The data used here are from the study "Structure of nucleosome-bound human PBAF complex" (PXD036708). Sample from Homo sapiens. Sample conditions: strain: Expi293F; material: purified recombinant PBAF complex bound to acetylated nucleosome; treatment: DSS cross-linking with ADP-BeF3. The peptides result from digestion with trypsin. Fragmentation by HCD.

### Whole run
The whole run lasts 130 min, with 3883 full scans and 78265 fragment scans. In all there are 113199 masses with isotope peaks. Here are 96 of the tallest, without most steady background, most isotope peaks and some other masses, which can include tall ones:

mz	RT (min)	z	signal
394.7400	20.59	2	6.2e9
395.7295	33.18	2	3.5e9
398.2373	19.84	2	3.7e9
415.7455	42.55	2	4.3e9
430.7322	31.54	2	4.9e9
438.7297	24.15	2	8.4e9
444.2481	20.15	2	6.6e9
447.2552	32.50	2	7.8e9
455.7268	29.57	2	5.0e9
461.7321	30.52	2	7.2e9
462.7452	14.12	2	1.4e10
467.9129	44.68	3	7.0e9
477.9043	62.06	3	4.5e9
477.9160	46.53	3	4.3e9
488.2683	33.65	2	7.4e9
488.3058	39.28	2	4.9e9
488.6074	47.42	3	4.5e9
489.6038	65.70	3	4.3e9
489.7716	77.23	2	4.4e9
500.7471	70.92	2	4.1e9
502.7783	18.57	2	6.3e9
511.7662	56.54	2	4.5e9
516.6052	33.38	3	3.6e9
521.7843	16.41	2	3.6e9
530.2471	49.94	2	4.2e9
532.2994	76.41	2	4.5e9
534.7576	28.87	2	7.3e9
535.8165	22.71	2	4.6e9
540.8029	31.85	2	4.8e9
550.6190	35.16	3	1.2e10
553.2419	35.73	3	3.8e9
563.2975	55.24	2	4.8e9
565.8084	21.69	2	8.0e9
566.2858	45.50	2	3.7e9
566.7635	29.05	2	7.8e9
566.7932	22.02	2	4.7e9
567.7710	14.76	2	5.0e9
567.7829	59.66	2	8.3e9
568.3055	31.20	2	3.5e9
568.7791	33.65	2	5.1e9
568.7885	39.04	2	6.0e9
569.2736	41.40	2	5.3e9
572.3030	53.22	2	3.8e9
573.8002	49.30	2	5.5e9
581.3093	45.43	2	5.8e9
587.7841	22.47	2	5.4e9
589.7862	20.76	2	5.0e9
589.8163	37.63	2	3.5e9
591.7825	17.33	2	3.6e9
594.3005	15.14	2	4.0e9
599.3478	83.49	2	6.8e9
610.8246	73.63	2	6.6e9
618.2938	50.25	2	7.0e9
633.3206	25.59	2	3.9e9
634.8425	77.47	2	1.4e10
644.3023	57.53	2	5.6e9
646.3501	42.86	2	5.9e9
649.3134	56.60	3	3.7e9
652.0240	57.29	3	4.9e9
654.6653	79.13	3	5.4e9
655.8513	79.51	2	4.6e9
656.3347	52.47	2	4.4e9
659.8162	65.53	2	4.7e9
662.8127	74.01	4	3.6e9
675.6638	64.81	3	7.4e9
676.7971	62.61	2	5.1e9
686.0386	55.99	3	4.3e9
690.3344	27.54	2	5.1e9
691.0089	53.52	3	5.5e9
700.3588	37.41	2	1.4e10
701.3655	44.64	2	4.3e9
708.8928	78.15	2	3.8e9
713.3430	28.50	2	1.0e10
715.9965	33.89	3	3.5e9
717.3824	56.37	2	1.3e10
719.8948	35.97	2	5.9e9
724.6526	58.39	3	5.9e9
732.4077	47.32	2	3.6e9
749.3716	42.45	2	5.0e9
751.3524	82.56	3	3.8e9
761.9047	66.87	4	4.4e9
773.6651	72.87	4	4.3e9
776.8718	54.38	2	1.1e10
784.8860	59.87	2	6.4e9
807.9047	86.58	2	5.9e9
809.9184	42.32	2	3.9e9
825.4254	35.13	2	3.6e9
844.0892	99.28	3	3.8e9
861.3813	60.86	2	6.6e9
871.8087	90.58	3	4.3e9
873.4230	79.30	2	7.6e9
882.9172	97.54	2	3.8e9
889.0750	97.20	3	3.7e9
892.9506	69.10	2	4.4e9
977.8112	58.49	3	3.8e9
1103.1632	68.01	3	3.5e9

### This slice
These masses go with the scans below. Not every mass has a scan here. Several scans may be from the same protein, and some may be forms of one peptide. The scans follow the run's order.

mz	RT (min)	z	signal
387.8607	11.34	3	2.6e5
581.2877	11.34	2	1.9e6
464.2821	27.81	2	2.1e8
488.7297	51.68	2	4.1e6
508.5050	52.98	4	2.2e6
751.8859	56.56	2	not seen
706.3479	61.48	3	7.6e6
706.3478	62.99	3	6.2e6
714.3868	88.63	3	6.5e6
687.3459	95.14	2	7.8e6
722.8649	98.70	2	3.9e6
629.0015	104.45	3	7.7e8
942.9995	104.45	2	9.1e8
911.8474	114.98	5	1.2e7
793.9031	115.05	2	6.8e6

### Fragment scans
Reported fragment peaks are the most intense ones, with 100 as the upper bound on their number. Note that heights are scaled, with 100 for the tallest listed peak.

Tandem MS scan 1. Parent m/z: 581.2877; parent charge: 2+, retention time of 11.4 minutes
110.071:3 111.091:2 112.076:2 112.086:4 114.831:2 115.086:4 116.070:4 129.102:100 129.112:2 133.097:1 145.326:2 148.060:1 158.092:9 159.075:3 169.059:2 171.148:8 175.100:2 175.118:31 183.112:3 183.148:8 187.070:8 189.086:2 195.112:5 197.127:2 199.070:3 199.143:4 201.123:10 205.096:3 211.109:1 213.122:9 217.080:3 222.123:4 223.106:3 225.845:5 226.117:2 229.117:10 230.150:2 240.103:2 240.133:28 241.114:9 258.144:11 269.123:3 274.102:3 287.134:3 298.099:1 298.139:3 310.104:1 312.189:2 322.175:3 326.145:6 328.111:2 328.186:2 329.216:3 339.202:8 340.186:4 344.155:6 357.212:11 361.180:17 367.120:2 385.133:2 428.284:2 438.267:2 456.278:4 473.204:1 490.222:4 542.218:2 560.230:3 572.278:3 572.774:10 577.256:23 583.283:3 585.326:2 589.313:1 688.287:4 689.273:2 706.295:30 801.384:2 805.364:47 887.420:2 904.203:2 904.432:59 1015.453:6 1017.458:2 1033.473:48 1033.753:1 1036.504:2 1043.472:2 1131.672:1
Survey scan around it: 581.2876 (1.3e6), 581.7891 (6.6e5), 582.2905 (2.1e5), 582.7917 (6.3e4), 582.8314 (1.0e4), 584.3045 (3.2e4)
Matches:
- KEVVESEGER (99%)
Annotation:
ion	m/z
y1 +R	175.118
y3 +GE	361.180
y4 +E	490.222
y5 +S	577.256
y6 +E	706.295
y7 +V	805.364
y8 +V	904.432
y9 +E	1033.473
b2 +KE	258.144
b3 +V	357.212
b4 +V	456.278
b5 +E	585.326
y1-NH3	158.092
y2-NH3	287.134
y3-NH3	344.155
y5-NH3	560.230
y6-H2O	688.287
y6-NH3	689.273
y9-H2O	1015.453
b2-H2O	240.133
b2-NH3	241.114
b3-H2O	339.202
b3-NH3	340.186
b4-H2O	438.267
a2	230.150
a3	329.216
a4	428.284
precursor-H2O(2+)	572.278
precursor-NH3(2+)	572.774
int. EG-CO	159.075
int. EG-H2O	169.059
int. VV-CO	171.148
int. EG	187.070
int. ES-CO	189.086
int. ES-H2O	199.070
int. VV	199.143
int. EV-CO	201.123
int. EV-H2O	211.109
int. ES	217.080
int. EV	229.117
int. SEG	274.102
int. EVV	328.186
imm. R-NH3	112.086
imm. R	129.112

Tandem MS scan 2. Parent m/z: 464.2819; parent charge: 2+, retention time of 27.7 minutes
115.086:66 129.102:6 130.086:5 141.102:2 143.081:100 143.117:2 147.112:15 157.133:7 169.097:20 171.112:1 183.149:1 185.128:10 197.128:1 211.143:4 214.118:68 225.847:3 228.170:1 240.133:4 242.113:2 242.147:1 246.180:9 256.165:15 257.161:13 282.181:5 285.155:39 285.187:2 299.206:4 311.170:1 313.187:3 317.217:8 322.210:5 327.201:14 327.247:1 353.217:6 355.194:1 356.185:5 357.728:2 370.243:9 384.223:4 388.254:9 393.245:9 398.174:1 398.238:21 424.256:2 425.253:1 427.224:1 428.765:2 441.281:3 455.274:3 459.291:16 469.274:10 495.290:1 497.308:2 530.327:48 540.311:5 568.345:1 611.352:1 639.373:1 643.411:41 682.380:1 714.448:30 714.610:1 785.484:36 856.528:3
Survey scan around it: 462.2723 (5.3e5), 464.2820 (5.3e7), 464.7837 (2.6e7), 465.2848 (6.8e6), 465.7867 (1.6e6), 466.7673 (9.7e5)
Matches:
- AAAALAAAAVK (99%)
Annotation:
ion	m/z
y1 +K	147.112
y2 +V	246.180
y3 +A	317.217
y4 +A	388.254
y5 +A	459.291
y6 +A	530.327
y7 +L	643.411
y7(2+)	322.210
y8 +A	714.448
y8(2+)	357.728
y9 +A	785.484
y9(2+)	393.245
y10 +A	856.528
y10(2+)	428.765
b2 +AA	143.081
b3 +A	214.118
b4 +A	285.155
b5 +L	398.238
b6 +A	469.274
b7 +A	540.311
b8 +A	611.352
b9 +A	682.380
y1-H2O	129.102
y1-NH3	130.086
y2-H2O	228.170
y3-H2O	299.206
y4-H2O	370.243
a2	115.086
a4	257.161
a6	441.281
precursor-H2O(2+)	455.274
int. AV-CO	143.117
int. AL-CO	157.133
int. AV	171.112
int. AL	185.128
int. AAV	242.147
int. AAL	256.165
int. AAAV	313.187
int. AAAL	327.201

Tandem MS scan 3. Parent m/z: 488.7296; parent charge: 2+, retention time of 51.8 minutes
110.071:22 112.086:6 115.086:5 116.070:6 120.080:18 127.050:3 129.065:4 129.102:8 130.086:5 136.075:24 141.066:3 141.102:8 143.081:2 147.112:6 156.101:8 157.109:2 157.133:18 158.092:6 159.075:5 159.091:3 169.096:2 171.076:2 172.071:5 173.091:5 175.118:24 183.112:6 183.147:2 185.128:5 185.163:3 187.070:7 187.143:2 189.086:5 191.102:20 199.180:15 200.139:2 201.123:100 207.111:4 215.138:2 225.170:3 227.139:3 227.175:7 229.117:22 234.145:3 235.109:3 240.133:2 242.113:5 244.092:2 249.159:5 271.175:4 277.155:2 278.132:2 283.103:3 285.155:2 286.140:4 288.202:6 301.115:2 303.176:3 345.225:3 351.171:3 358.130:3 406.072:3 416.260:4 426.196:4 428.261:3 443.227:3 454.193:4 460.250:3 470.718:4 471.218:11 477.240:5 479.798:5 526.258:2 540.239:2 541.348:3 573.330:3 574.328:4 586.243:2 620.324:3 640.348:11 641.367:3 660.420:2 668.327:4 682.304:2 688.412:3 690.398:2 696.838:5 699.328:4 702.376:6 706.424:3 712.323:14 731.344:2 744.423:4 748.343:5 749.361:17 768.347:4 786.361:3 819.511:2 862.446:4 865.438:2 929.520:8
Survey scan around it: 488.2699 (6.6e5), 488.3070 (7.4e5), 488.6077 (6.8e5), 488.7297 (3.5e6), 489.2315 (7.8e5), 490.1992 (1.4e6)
Matches:
- DIGEGNLSTA (98%)
Annotation:
ion	m/z
y2 +TA	191.102
y3 +S	278.132
y8	748.343
b2 +DI	229.117
b3 +G	286.140
b6 +EGN	586.243
b7 +L	699.328
b8 +S	786.361
y2-H2O	173.091
b5-H2O	454.193
b7-NH3	682.304
b8-H2O	768.347
a2	201.123
int. GEG	244.092
int. EGN-H2O	283.103
int. GNL	285.155
int. EGN	301.115

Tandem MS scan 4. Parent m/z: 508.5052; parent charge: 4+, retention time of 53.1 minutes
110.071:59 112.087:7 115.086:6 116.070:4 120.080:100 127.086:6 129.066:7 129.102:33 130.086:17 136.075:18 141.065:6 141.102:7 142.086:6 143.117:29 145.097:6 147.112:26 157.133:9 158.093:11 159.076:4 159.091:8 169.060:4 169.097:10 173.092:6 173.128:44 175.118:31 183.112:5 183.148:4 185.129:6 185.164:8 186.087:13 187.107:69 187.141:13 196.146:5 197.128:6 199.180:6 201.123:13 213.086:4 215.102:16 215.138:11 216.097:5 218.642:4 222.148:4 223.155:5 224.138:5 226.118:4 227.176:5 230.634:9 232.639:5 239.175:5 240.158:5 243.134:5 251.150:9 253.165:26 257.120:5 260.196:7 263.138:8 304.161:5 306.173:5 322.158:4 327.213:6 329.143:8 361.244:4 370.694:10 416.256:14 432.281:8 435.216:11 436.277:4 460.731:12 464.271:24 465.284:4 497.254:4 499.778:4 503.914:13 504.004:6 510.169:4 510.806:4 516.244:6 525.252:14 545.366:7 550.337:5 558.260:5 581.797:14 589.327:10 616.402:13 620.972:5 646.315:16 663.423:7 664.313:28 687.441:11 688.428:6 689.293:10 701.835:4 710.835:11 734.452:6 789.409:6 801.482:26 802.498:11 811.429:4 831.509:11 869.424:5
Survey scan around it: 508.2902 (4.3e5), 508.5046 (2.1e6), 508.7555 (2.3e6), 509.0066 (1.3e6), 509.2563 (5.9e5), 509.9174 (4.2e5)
Matches:
- [+57.0215]-LRHFEELETIMDRER (50%)
- LRH[+57.0215]FEELETIMDRER (30%)
The peaks do not settle the modification site.
Annotation for the leading candidate:
ion	m/z
y1 +R	175.118
y2 +E	304.161
y3(2+) +R	230.634
y7(2+)	460.731
y8(2+) +E	525.252
y9(2+) +L	581.797
y10(2+) +E	646.315
y11(2+) +E	710.835
y14(3+) +RHF	620.972
b2 +[+57.0215]-LR	327.213
b3 +H	464.271
b3(2+)	232.639
b4(2+) +F	306.173
b5(2+) +E	370.694
b6 +E	869.424
b6(2+)	435.216
y1-NH3	158.093
y4-NH3	558.260
y8-H2O(2+)	516.244
y11-H2O(2+)	701.835
a1	143.117
a3	436.277
precursor-H2O(4+)	504.004
imm. H	110.071
imm. R-NH3	112.087
imm. F	120.080

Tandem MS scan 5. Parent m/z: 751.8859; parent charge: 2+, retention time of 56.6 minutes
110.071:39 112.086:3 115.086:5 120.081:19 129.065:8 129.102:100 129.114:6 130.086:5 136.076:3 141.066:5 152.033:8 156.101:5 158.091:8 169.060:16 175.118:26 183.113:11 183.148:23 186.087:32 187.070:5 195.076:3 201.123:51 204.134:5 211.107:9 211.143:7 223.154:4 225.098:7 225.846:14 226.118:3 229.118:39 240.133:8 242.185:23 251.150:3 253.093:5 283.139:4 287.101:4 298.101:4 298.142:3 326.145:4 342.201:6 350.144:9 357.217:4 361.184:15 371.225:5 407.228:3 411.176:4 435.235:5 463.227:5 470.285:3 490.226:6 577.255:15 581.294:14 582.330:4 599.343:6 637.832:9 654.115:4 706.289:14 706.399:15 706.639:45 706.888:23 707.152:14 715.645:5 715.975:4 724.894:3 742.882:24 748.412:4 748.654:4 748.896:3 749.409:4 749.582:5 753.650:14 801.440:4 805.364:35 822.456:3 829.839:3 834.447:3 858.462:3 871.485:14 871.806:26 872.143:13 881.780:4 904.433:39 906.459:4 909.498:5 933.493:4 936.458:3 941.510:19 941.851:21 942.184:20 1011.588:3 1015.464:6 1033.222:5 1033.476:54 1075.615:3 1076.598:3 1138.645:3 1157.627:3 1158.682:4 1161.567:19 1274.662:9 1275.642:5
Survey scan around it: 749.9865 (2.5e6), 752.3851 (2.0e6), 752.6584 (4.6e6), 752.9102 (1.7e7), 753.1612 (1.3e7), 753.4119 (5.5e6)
Against scan 1, this peptide measures about 341.20 Da heavier. Shared peaks include scan 1's y1, y3, y4, y5, y6, y7, y8 and y9. Moved by the same mass: that scan's b2 to 599.343 (b5 here).
Matches:
- EVLKEVVESEGER (99%)
Annotation:
ion	m/z
y1 +R	175.118
y3 +GE	361.184
y4 +E	490.226
y5 +S	577.255
y6 +E	706.289
y7 +V	805.364
y8 +V	904.433
y9 +E	1033.476
y10 +K	1161.567
y10(2+)	581.294
y11 +L	1274.662
y11(2+)	637.832
b2 +EV	229.118
b3 +L	342.201
b5 +KE	599.343
y1-NH3	158.091
y9-H2O	1015.464
b2-H2O	211.107
b8-NH3	909.498
a2	201.123
precursor-H2O(2+)	742.882
int. LKE	371.225
imm. R-NH3	112.086
imm. R	129.114

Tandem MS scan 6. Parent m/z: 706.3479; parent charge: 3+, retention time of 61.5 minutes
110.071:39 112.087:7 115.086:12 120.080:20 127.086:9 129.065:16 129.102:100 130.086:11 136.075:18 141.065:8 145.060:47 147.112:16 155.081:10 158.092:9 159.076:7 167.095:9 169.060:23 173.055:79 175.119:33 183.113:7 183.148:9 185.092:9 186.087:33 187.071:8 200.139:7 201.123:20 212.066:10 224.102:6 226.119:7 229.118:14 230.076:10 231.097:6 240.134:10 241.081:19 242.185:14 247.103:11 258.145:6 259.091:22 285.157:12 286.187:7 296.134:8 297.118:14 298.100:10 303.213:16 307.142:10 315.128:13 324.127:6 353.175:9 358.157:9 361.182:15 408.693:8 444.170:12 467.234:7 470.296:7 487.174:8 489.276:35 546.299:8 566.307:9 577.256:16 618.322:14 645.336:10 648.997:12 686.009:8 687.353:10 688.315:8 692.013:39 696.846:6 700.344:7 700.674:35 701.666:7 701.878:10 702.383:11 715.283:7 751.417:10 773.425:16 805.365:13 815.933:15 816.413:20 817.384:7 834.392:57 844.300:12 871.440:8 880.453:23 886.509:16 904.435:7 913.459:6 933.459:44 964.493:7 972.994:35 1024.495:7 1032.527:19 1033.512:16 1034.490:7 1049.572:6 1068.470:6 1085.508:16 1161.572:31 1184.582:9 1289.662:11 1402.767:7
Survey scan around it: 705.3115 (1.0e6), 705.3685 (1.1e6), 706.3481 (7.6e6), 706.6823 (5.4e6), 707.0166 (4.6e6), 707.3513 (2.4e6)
Matches:
- [+43.0058]-EGQEEVLKEVVESEGERK (90%)
Annotation:
ion	m/z
y1 +K	147.112
y2 +R	303.213
y4 +GE	489.276
y5 +E	618.322
y6(2+) +S	353.175
y7 +E	834.392
y8 +V	933.459
y8(2+)	467.234
y9 +V	1032.527
y10 +E	1161.572
y11 +K	1289.662
y11(2+)	645.336
y12(2+) +L	701.878
y13(2+) +V	751.417
y14(2+) +E	815.933
y15(2+) +E	880.453
y17(2+) +GQ	972.994
y17(3+)	648.997
b1 +[+43.0058]-E	173.055
b2 +G	230.076
b4 +QE	487.174
b6 +EV	715.283
b9 +LKE	1085.508
b10 +V	1184.582
y1-H2O	129.102
y1-NH3	130.086
y2-NH3	286.187
y7-H2O(2+)	408.693
b2-H2O	212.066
a1	145.060
precursor-H2O(3+)	700.344
precursor-NH3(3+)	700.674
int. GQ-CO	158.092
int. EG-CO	159.076
int. EG-H2O	169.060
int. GQ	186.087
int. EG	187.071
int. EV-CO	201.123
int. EV	229.118
int. EE-CO	231.097
int. KE-H2O	240.134
int. EE-H2O	241.081
int. LK	242.185
int. KE	258.145
int. EE	259.091
int. GQE-H2O	297.118
int. GQE	315.128
int. EEV	358.157
int. GQEE	444.170
int. EVLK	470.296
imm. R-NH3	112.087
y12(2+) isotope	702.383

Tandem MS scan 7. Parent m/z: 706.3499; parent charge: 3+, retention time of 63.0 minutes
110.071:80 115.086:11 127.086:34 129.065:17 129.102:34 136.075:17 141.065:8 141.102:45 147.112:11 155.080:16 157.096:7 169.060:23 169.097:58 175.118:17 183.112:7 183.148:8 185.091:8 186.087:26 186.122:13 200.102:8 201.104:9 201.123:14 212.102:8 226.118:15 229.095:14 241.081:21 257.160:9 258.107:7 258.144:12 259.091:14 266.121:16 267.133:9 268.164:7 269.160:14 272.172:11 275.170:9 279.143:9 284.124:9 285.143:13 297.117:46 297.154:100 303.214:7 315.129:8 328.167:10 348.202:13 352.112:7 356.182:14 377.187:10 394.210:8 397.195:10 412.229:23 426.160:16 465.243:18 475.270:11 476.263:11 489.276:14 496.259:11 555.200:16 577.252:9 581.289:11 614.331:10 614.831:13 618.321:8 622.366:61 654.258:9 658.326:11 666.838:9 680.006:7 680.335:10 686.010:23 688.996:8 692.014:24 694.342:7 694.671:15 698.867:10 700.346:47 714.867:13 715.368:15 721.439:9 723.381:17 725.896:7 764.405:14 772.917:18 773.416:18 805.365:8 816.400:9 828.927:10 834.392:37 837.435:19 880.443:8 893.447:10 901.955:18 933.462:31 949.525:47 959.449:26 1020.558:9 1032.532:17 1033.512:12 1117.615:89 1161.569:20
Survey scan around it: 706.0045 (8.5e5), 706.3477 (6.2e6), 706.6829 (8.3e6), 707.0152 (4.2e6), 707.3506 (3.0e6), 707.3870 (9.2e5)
The same precursor as scan 6. A modification may sit on another residue here, which would move the fragments between the two sites. The peaks in common include scan 6's y1, y2, y4, y5, y7, y8, y9 and y10.
Matches:
- EGQEEVLK[+43.0058]EVVESEGERK (90%)
Annotation:
ion	m/z
y1 +K	147.112
y2 +R	303.214
y4 +GE	489.276
y5 +E	618.321
y7 +ES	834.392
y8 +V	933.462
y9 +V	1032.532
y10 +E	1161.569
y10(2+)	581.289
y11(2+) +K[+43.0058]	666.838
y12(2+) +L	723.381
y13(2+) +V	772.917
y14(2+) +E	837.435
y15(2+) +E	901.955
b3 +EGQ	315.129
y1-H2O	129.102
y11-NH3(2+)	658.326
y12-NH3(2+)	714.867
y13-NH3(2+)	764.405
y14-NH3(2+)	828.927
y15-NH3(2+)	893.447
b2-H2O	169.060
b3-H2O	297.117
b4-H2O	426.160
b5-H2O	555.200
precursor-H2O(3+)	700.346
y12-NH3(2+) isotope	715.368
y13(2+) isotope	773.416

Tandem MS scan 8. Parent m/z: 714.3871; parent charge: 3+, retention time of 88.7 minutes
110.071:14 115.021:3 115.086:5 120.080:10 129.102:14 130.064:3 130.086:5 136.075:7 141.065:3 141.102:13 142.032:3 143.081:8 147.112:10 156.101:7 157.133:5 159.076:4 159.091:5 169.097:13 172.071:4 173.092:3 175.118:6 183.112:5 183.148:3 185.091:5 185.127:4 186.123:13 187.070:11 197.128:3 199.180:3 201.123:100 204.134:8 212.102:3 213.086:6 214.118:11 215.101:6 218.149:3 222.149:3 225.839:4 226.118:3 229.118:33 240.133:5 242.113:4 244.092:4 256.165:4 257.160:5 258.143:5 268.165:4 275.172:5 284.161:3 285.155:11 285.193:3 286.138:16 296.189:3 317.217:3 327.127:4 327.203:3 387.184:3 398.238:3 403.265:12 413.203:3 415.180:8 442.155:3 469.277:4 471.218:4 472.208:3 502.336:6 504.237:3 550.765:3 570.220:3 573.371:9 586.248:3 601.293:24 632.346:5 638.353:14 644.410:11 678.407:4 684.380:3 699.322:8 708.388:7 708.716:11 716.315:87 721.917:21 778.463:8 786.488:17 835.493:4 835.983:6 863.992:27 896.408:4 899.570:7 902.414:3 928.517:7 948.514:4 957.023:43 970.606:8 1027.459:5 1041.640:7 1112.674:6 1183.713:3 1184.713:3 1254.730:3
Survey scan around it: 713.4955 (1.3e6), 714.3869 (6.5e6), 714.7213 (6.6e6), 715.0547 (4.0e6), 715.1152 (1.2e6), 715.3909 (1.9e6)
Matches:
- DIGEGNLSTAAAAALAAAAVK[+57.0215]AK (40%)
- DIGEGNLSTAAAAALAAAAVKAK[+57.0215] (15%)
The peaks do not settle the modification site.
Annotation for the leading candidate:
ion	m/z
y1 +K	147.112
y2 +A	218.149
y3 +K[+57.0215]	403.265
y4 +V	502.336
y5 +A	573.371
y6 +A	644.410
y8 +AA	786.488
y9 +L	899.570
y10 +A	970.606
y11 +A	1041.640
y12 +A	1112.674
y13 +A	1183.713
y14 +A	1254.730
y15(2+) +T	678.407
y16(2+) +S	721.917
y17(2+) +L	778.463
y18(2+) +N	835.493
y19(2+) +G	863.992
y20(2+) +E	928.517
y21(2+) +G	957.023
y21(3+)	638.353
b2 +DI	229.118
b3 +G	286.138
b4 +E	415.180
b5 +G	472.208
b6 +N	586.248
b7 +L	699.322
y1-H2O	129.102
y1-NH3	130.086
y21-NH3(2+)	948.514
a2	201.123
a3	258.143
a4	387.184
precursor-H2O(3+)	708.388
precursor-NH3(3+)	708.716
int. AA-CO	115.086
int. AA	143.081
int. AL-CO	157.133
int. GE-CO	159.076
int. GN	172.071
int. TA	173.092
int. AL	185.127
int. GE	187.070
int. AAA	214.118
int. GEG	244.092
int. AAL	256.165
int. K[+57.0215]A	257.160
int. GNL	285.155
int. VK[+57.0215]	285.193
int. AAAL	327.203
y13 isotope	1184.713

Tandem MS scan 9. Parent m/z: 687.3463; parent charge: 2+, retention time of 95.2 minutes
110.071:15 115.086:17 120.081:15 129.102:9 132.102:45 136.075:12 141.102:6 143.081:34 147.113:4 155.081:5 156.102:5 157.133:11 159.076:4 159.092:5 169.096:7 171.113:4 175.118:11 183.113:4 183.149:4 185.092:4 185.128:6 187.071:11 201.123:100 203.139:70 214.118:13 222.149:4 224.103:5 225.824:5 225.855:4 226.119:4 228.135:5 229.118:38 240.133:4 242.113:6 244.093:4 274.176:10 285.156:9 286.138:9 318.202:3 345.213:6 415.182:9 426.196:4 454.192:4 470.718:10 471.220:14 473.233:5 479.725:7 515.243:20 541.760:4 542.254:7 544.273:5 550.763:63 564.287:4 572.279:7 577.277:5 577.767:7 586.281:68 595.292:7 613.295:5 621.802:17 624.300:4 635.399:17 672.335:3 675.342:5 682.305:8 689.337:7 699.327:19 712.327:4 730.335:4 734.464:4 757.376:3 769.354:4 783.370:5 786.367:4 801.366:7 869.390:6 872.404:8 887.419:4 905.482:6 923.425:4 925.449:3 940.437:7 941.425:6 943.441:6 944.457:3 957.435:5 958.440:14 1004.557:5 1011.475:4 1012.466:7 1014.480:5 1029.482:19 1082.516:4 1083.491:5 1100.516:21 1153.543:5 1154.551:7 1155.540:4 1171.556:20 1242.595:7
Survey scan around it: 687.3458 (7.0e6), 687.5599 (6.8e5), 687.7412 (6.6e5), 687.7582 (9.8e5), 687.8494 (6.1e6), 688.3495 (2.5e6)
Compared with scan 3, this peptide measures about 397.23 Da heavier. Recurring here: that scan's b2, b3, b7 and b8.
Matches:
- DIGEGNLSTAAAAAL (99%)
Annotation:
ion	m/z
y1 +L	132.102
y2 +A	203.139
y3 +A	274.176
y4 +A	345.213
b2 +DI	229.118
b3 +G	286.138
b4 +E	415.182
b7 +GNL	699.327
b8 +S	786.367
b9 +T	887.419
b10 +A	958.440
b11 +A	1029.482
b12 +A	1100.516
b13 +A	1171.556
b14 +A	1242.595
y2-H2O	185.128
b5-H2O	454.192
b7-NH3	682.305
b9-H2O	869.390
b10-H2O	940.437
b10-NH3	941.425
b11-H2O	1011.475
b11-NH3	1012.466
b12-H2O	1082.516
b12-NH3	1083.491
b13-H2O	1153.543
a2	201.123
int. AA-CO	115.086
int. AA	143.081
int. GE-CO	159.076
int. IG	171.113
int. GE	187.071
int. AAA	214.118
int. NL	228.135
int. GEG	244.093
int. GNL	285.156
b13-H2O isotope	1154.551

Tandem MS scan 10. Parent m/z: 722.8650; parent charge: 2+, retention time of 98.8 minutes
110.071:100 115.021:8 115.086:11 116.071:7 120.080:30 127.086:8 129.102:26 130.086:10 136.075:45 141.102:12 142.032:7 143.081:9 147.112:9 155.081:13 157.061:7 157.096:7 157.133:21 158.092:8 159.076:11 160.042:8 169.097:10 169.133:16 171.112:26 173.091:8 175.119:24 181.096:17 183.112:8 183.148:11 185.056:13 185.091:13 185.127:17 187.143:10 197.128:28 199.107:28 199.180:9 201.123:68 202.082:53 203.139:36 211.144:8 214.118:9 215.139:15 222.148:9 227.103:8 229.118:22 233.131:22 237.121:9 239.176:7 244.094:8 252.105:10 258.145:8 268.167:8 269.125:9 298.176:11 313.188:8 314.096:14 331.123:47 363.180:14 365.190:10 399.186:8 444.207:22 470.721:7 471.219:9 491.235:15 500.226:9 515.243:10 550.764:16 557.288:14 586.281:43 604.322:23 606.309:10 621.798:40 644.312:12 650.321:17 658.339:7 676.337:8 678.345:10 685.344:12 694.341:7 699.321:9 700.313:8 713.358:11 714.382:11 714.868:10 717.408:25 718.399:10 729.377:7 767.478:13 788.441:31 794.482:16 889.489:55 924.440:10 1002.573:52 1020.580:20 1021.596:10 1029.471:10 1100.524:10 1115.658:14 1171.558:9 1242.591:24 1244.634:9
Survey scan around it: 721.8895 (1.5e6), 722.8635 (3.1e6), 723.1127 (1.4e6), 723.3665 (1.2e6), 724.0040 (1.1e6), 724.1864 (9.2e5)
Relative to scan 9, this peptide measures about 71.04 Da heavier. The peaks in common include that scan's b2, b7, b11, b12, b13 and b14. Moved by the same mass: scan 9's y1 to 203.139 (y2 here).
Matches:
- DIGEGNLSTAAAAALA (85%)
Annotation:
ion	m/z
y2 +LA	203.139
b2 +DI	229.118
b7	699.321
b11	1029.471
b12 +A	1100.524
b13 +A	1171.558
b14 +A	1242.591
y2-H2O	185.127
a2	201.123
a3	258.145

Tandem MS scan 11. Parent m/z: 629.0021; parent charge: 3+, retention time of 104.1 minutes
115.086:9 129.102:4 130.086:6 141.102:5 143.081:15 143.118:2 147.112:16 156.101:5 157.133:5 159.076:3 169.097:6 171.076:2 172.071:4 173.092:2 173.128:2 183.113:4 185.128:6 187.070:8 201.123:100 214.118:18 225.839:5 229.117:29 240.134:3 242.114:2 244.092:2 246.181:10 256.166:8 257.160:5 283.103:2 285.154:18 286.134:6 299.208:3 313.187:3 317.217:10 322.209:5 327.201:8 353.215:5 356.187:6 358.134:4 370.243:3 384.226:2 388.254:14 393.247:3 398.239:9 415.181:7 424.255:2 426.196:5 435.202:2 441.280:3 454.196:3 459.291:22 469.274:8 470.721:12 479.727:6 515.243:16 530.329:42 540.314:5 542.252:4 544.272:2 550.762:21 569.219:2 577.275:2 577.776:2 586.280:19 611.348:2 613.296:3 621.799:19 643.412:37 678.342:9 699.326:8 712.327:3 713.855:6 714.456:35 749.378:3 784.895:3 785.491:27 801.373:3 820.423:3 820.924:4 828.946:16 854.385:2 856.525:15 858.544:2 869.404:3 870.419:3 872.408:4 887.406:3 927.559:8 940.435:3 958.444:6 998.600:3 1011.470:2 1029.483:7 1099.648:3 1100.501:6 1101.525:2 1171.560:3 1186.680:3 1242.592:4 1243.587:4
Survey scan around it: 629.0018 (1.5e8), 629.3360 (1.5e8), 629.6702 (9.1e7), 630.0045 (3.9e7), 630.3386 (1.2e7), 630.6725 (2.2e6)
Against scan 10, this peptide measures about 440.27 Da heavier. Shared peaks include that scan's b2, b7, b11, b13 and b14. Moved by the same mass: scan 10's y2 to 643.412 (y7 here).
Matches:
- DIGEGNLSTAAAAALAAAAVK (99%)
Annotation:
ion	m/z
y1 +K	147.112
y2 +V	246.181
y3 +A	317.217
y4 +A	388.254
y5 +A	459.291
y6 +A	530.329
y7 +L	643.412
y7(2+)	322.209
y9 +AA	785.491
y9(2+)	393.247
y10 +A	856.525
y11 +A	927.559
y12 +A	998.600
y13 +T	1099.648
y14 +S	1186.680
y19(2+)	828.946
b2 +DI	229.117
b4 +GE	415.181
b7 +GNL	699.326
b9 +ST	887.406
b10 +A	958.444
b11 +A	1029.483
b13 +AA	1171.560
b14 +A	1242.592
y1-H2O	129.102
y1-NH3	130.086
y3-H2O	299.208
y4-H2O	370.243
b5-H2O	454.196
b6-NH3	569.219
b9-H2O	869.404
b10-H2O	940.435
b11-H2O	1011.470
a2	201.123
int. AA-CO	115.086
int. AA	143.081
int. AL-CO	157.133
int. GE-CO	159.076
int. GN	172.071
int. TA	173.092
int. AL	185.128
int. GE	187.070
int. AAA	214.118
int. GEG	244.092
int. AAL	256.166
int. GNL	285.154
int. AAAV	313.187
int. AAAL	327.201
int. GEGN	358.134
b14 isotope	1243.587

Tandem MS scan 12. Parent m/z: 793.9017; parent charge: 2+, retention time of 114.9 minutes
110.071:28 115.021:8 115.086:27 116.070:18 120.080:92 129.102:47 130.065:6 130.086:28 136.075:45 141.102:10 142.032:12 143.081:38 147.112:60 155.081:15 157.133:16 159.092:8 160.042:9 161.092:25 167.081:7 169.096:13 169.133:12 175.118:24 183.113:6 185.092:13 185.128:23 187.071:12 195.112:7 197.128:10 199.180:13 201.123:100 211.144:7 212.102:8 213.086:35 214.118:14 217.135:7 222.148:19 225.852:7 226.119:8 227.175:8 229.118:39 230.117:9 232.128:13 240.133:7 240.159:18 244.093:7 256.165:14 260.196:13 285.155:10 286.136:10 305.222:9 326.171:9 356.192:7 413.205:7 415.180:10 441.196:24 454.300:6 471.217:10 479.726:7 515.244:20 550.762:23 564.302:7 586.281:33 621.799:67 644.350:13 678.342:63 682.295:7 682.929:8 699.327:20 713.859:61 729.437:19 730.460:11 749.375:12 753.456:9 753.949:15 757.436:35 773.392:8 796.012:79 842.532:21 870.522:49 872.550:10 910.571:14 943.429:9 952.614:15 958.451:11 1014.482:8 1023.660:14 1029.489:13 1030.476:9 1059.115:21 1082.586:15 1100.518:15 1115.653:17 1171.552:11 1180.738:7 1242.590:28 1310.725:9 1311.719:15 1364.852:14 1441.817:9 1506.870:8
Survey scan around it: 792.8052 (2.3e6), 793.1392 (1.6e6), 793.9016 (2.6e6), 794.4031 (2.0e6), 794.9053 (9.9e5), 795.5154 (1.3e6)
Relative to scan 10, this peptide measures about 142.07 Da heavier. Recurring here: that scan's b2, b7, b11, b12, b13 and b14.
Matches:
- DIGEGNLSTAAAAALAAA (99%)
Annotation:
ion	m/z
y2 +AA	161.092
y3 +A	232.128
b2 +DI	229.118
b3 +G	286.136
b4 +E	415.180
b7 +GNL	699.327
b10 +STA	958.451
b11 +A	1029.489
b12 +A	1100.518
b13 +A	1171.552
b14 +A	1242.590
y2-H2O	143.081
y3-H2O	214.118
b7-NH3	682.295
a2	201.123

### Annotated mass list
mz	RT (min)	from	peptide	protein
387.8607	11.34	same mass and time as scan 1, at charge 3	KEVVESEGER	SMARCC2
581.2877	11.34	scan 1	KEVVESEGER	SMARCC2
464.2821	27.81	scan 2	AAAALAAAAVK	SMARCC2
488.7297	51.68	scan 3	DIGEGNLSTA	SMARCC2
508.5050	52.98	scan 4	[+57.0215]-LRHFEELETIMDRER (site uncertain)	SMARCC2
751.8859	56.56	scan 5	EVLKEVVESEGER	SMARCC2
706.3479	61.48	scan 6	[+43.0058]-EGQEEVLKEVVESEGERK	SMARCC2
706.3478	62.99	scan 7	EGQEEVLK[+43.0058]EVVESEGERK	SMARCC2
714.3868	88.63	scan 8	DIGEGNLSTAAAAALAAAAVK[+57.0215]AK (only a guess)	SMARCC2, if the peptide is right
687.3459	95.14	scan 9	DIGEGNLSTAAAAAL	SMARCC2
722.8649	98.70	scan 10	DIGEGNLSTAAAAALA	SMARCC2
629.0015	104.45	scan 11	DIGEGNLSTAAAAALAAAAVK	SMARCC2
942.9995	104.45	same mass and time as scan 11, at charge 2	DIGEGNLSTAAAAALAAAAVK	SMARCC2
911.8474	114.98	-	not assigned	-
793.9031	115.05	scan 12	DIGEGNLSTAAAAALAAA	SMARCC2

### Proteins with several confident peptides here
- Scans 1, 2, 3, 4, 5, 6, 7, 9, 10, 11 and 12: 10 peptides of SWI/SNF complex subunit SMARCC2 (SMARCC2, Q8TAQ2). These scans cover residues 829-846, 852-872 and 903-917 of its 1214 residues. Scan 8 may belong here too.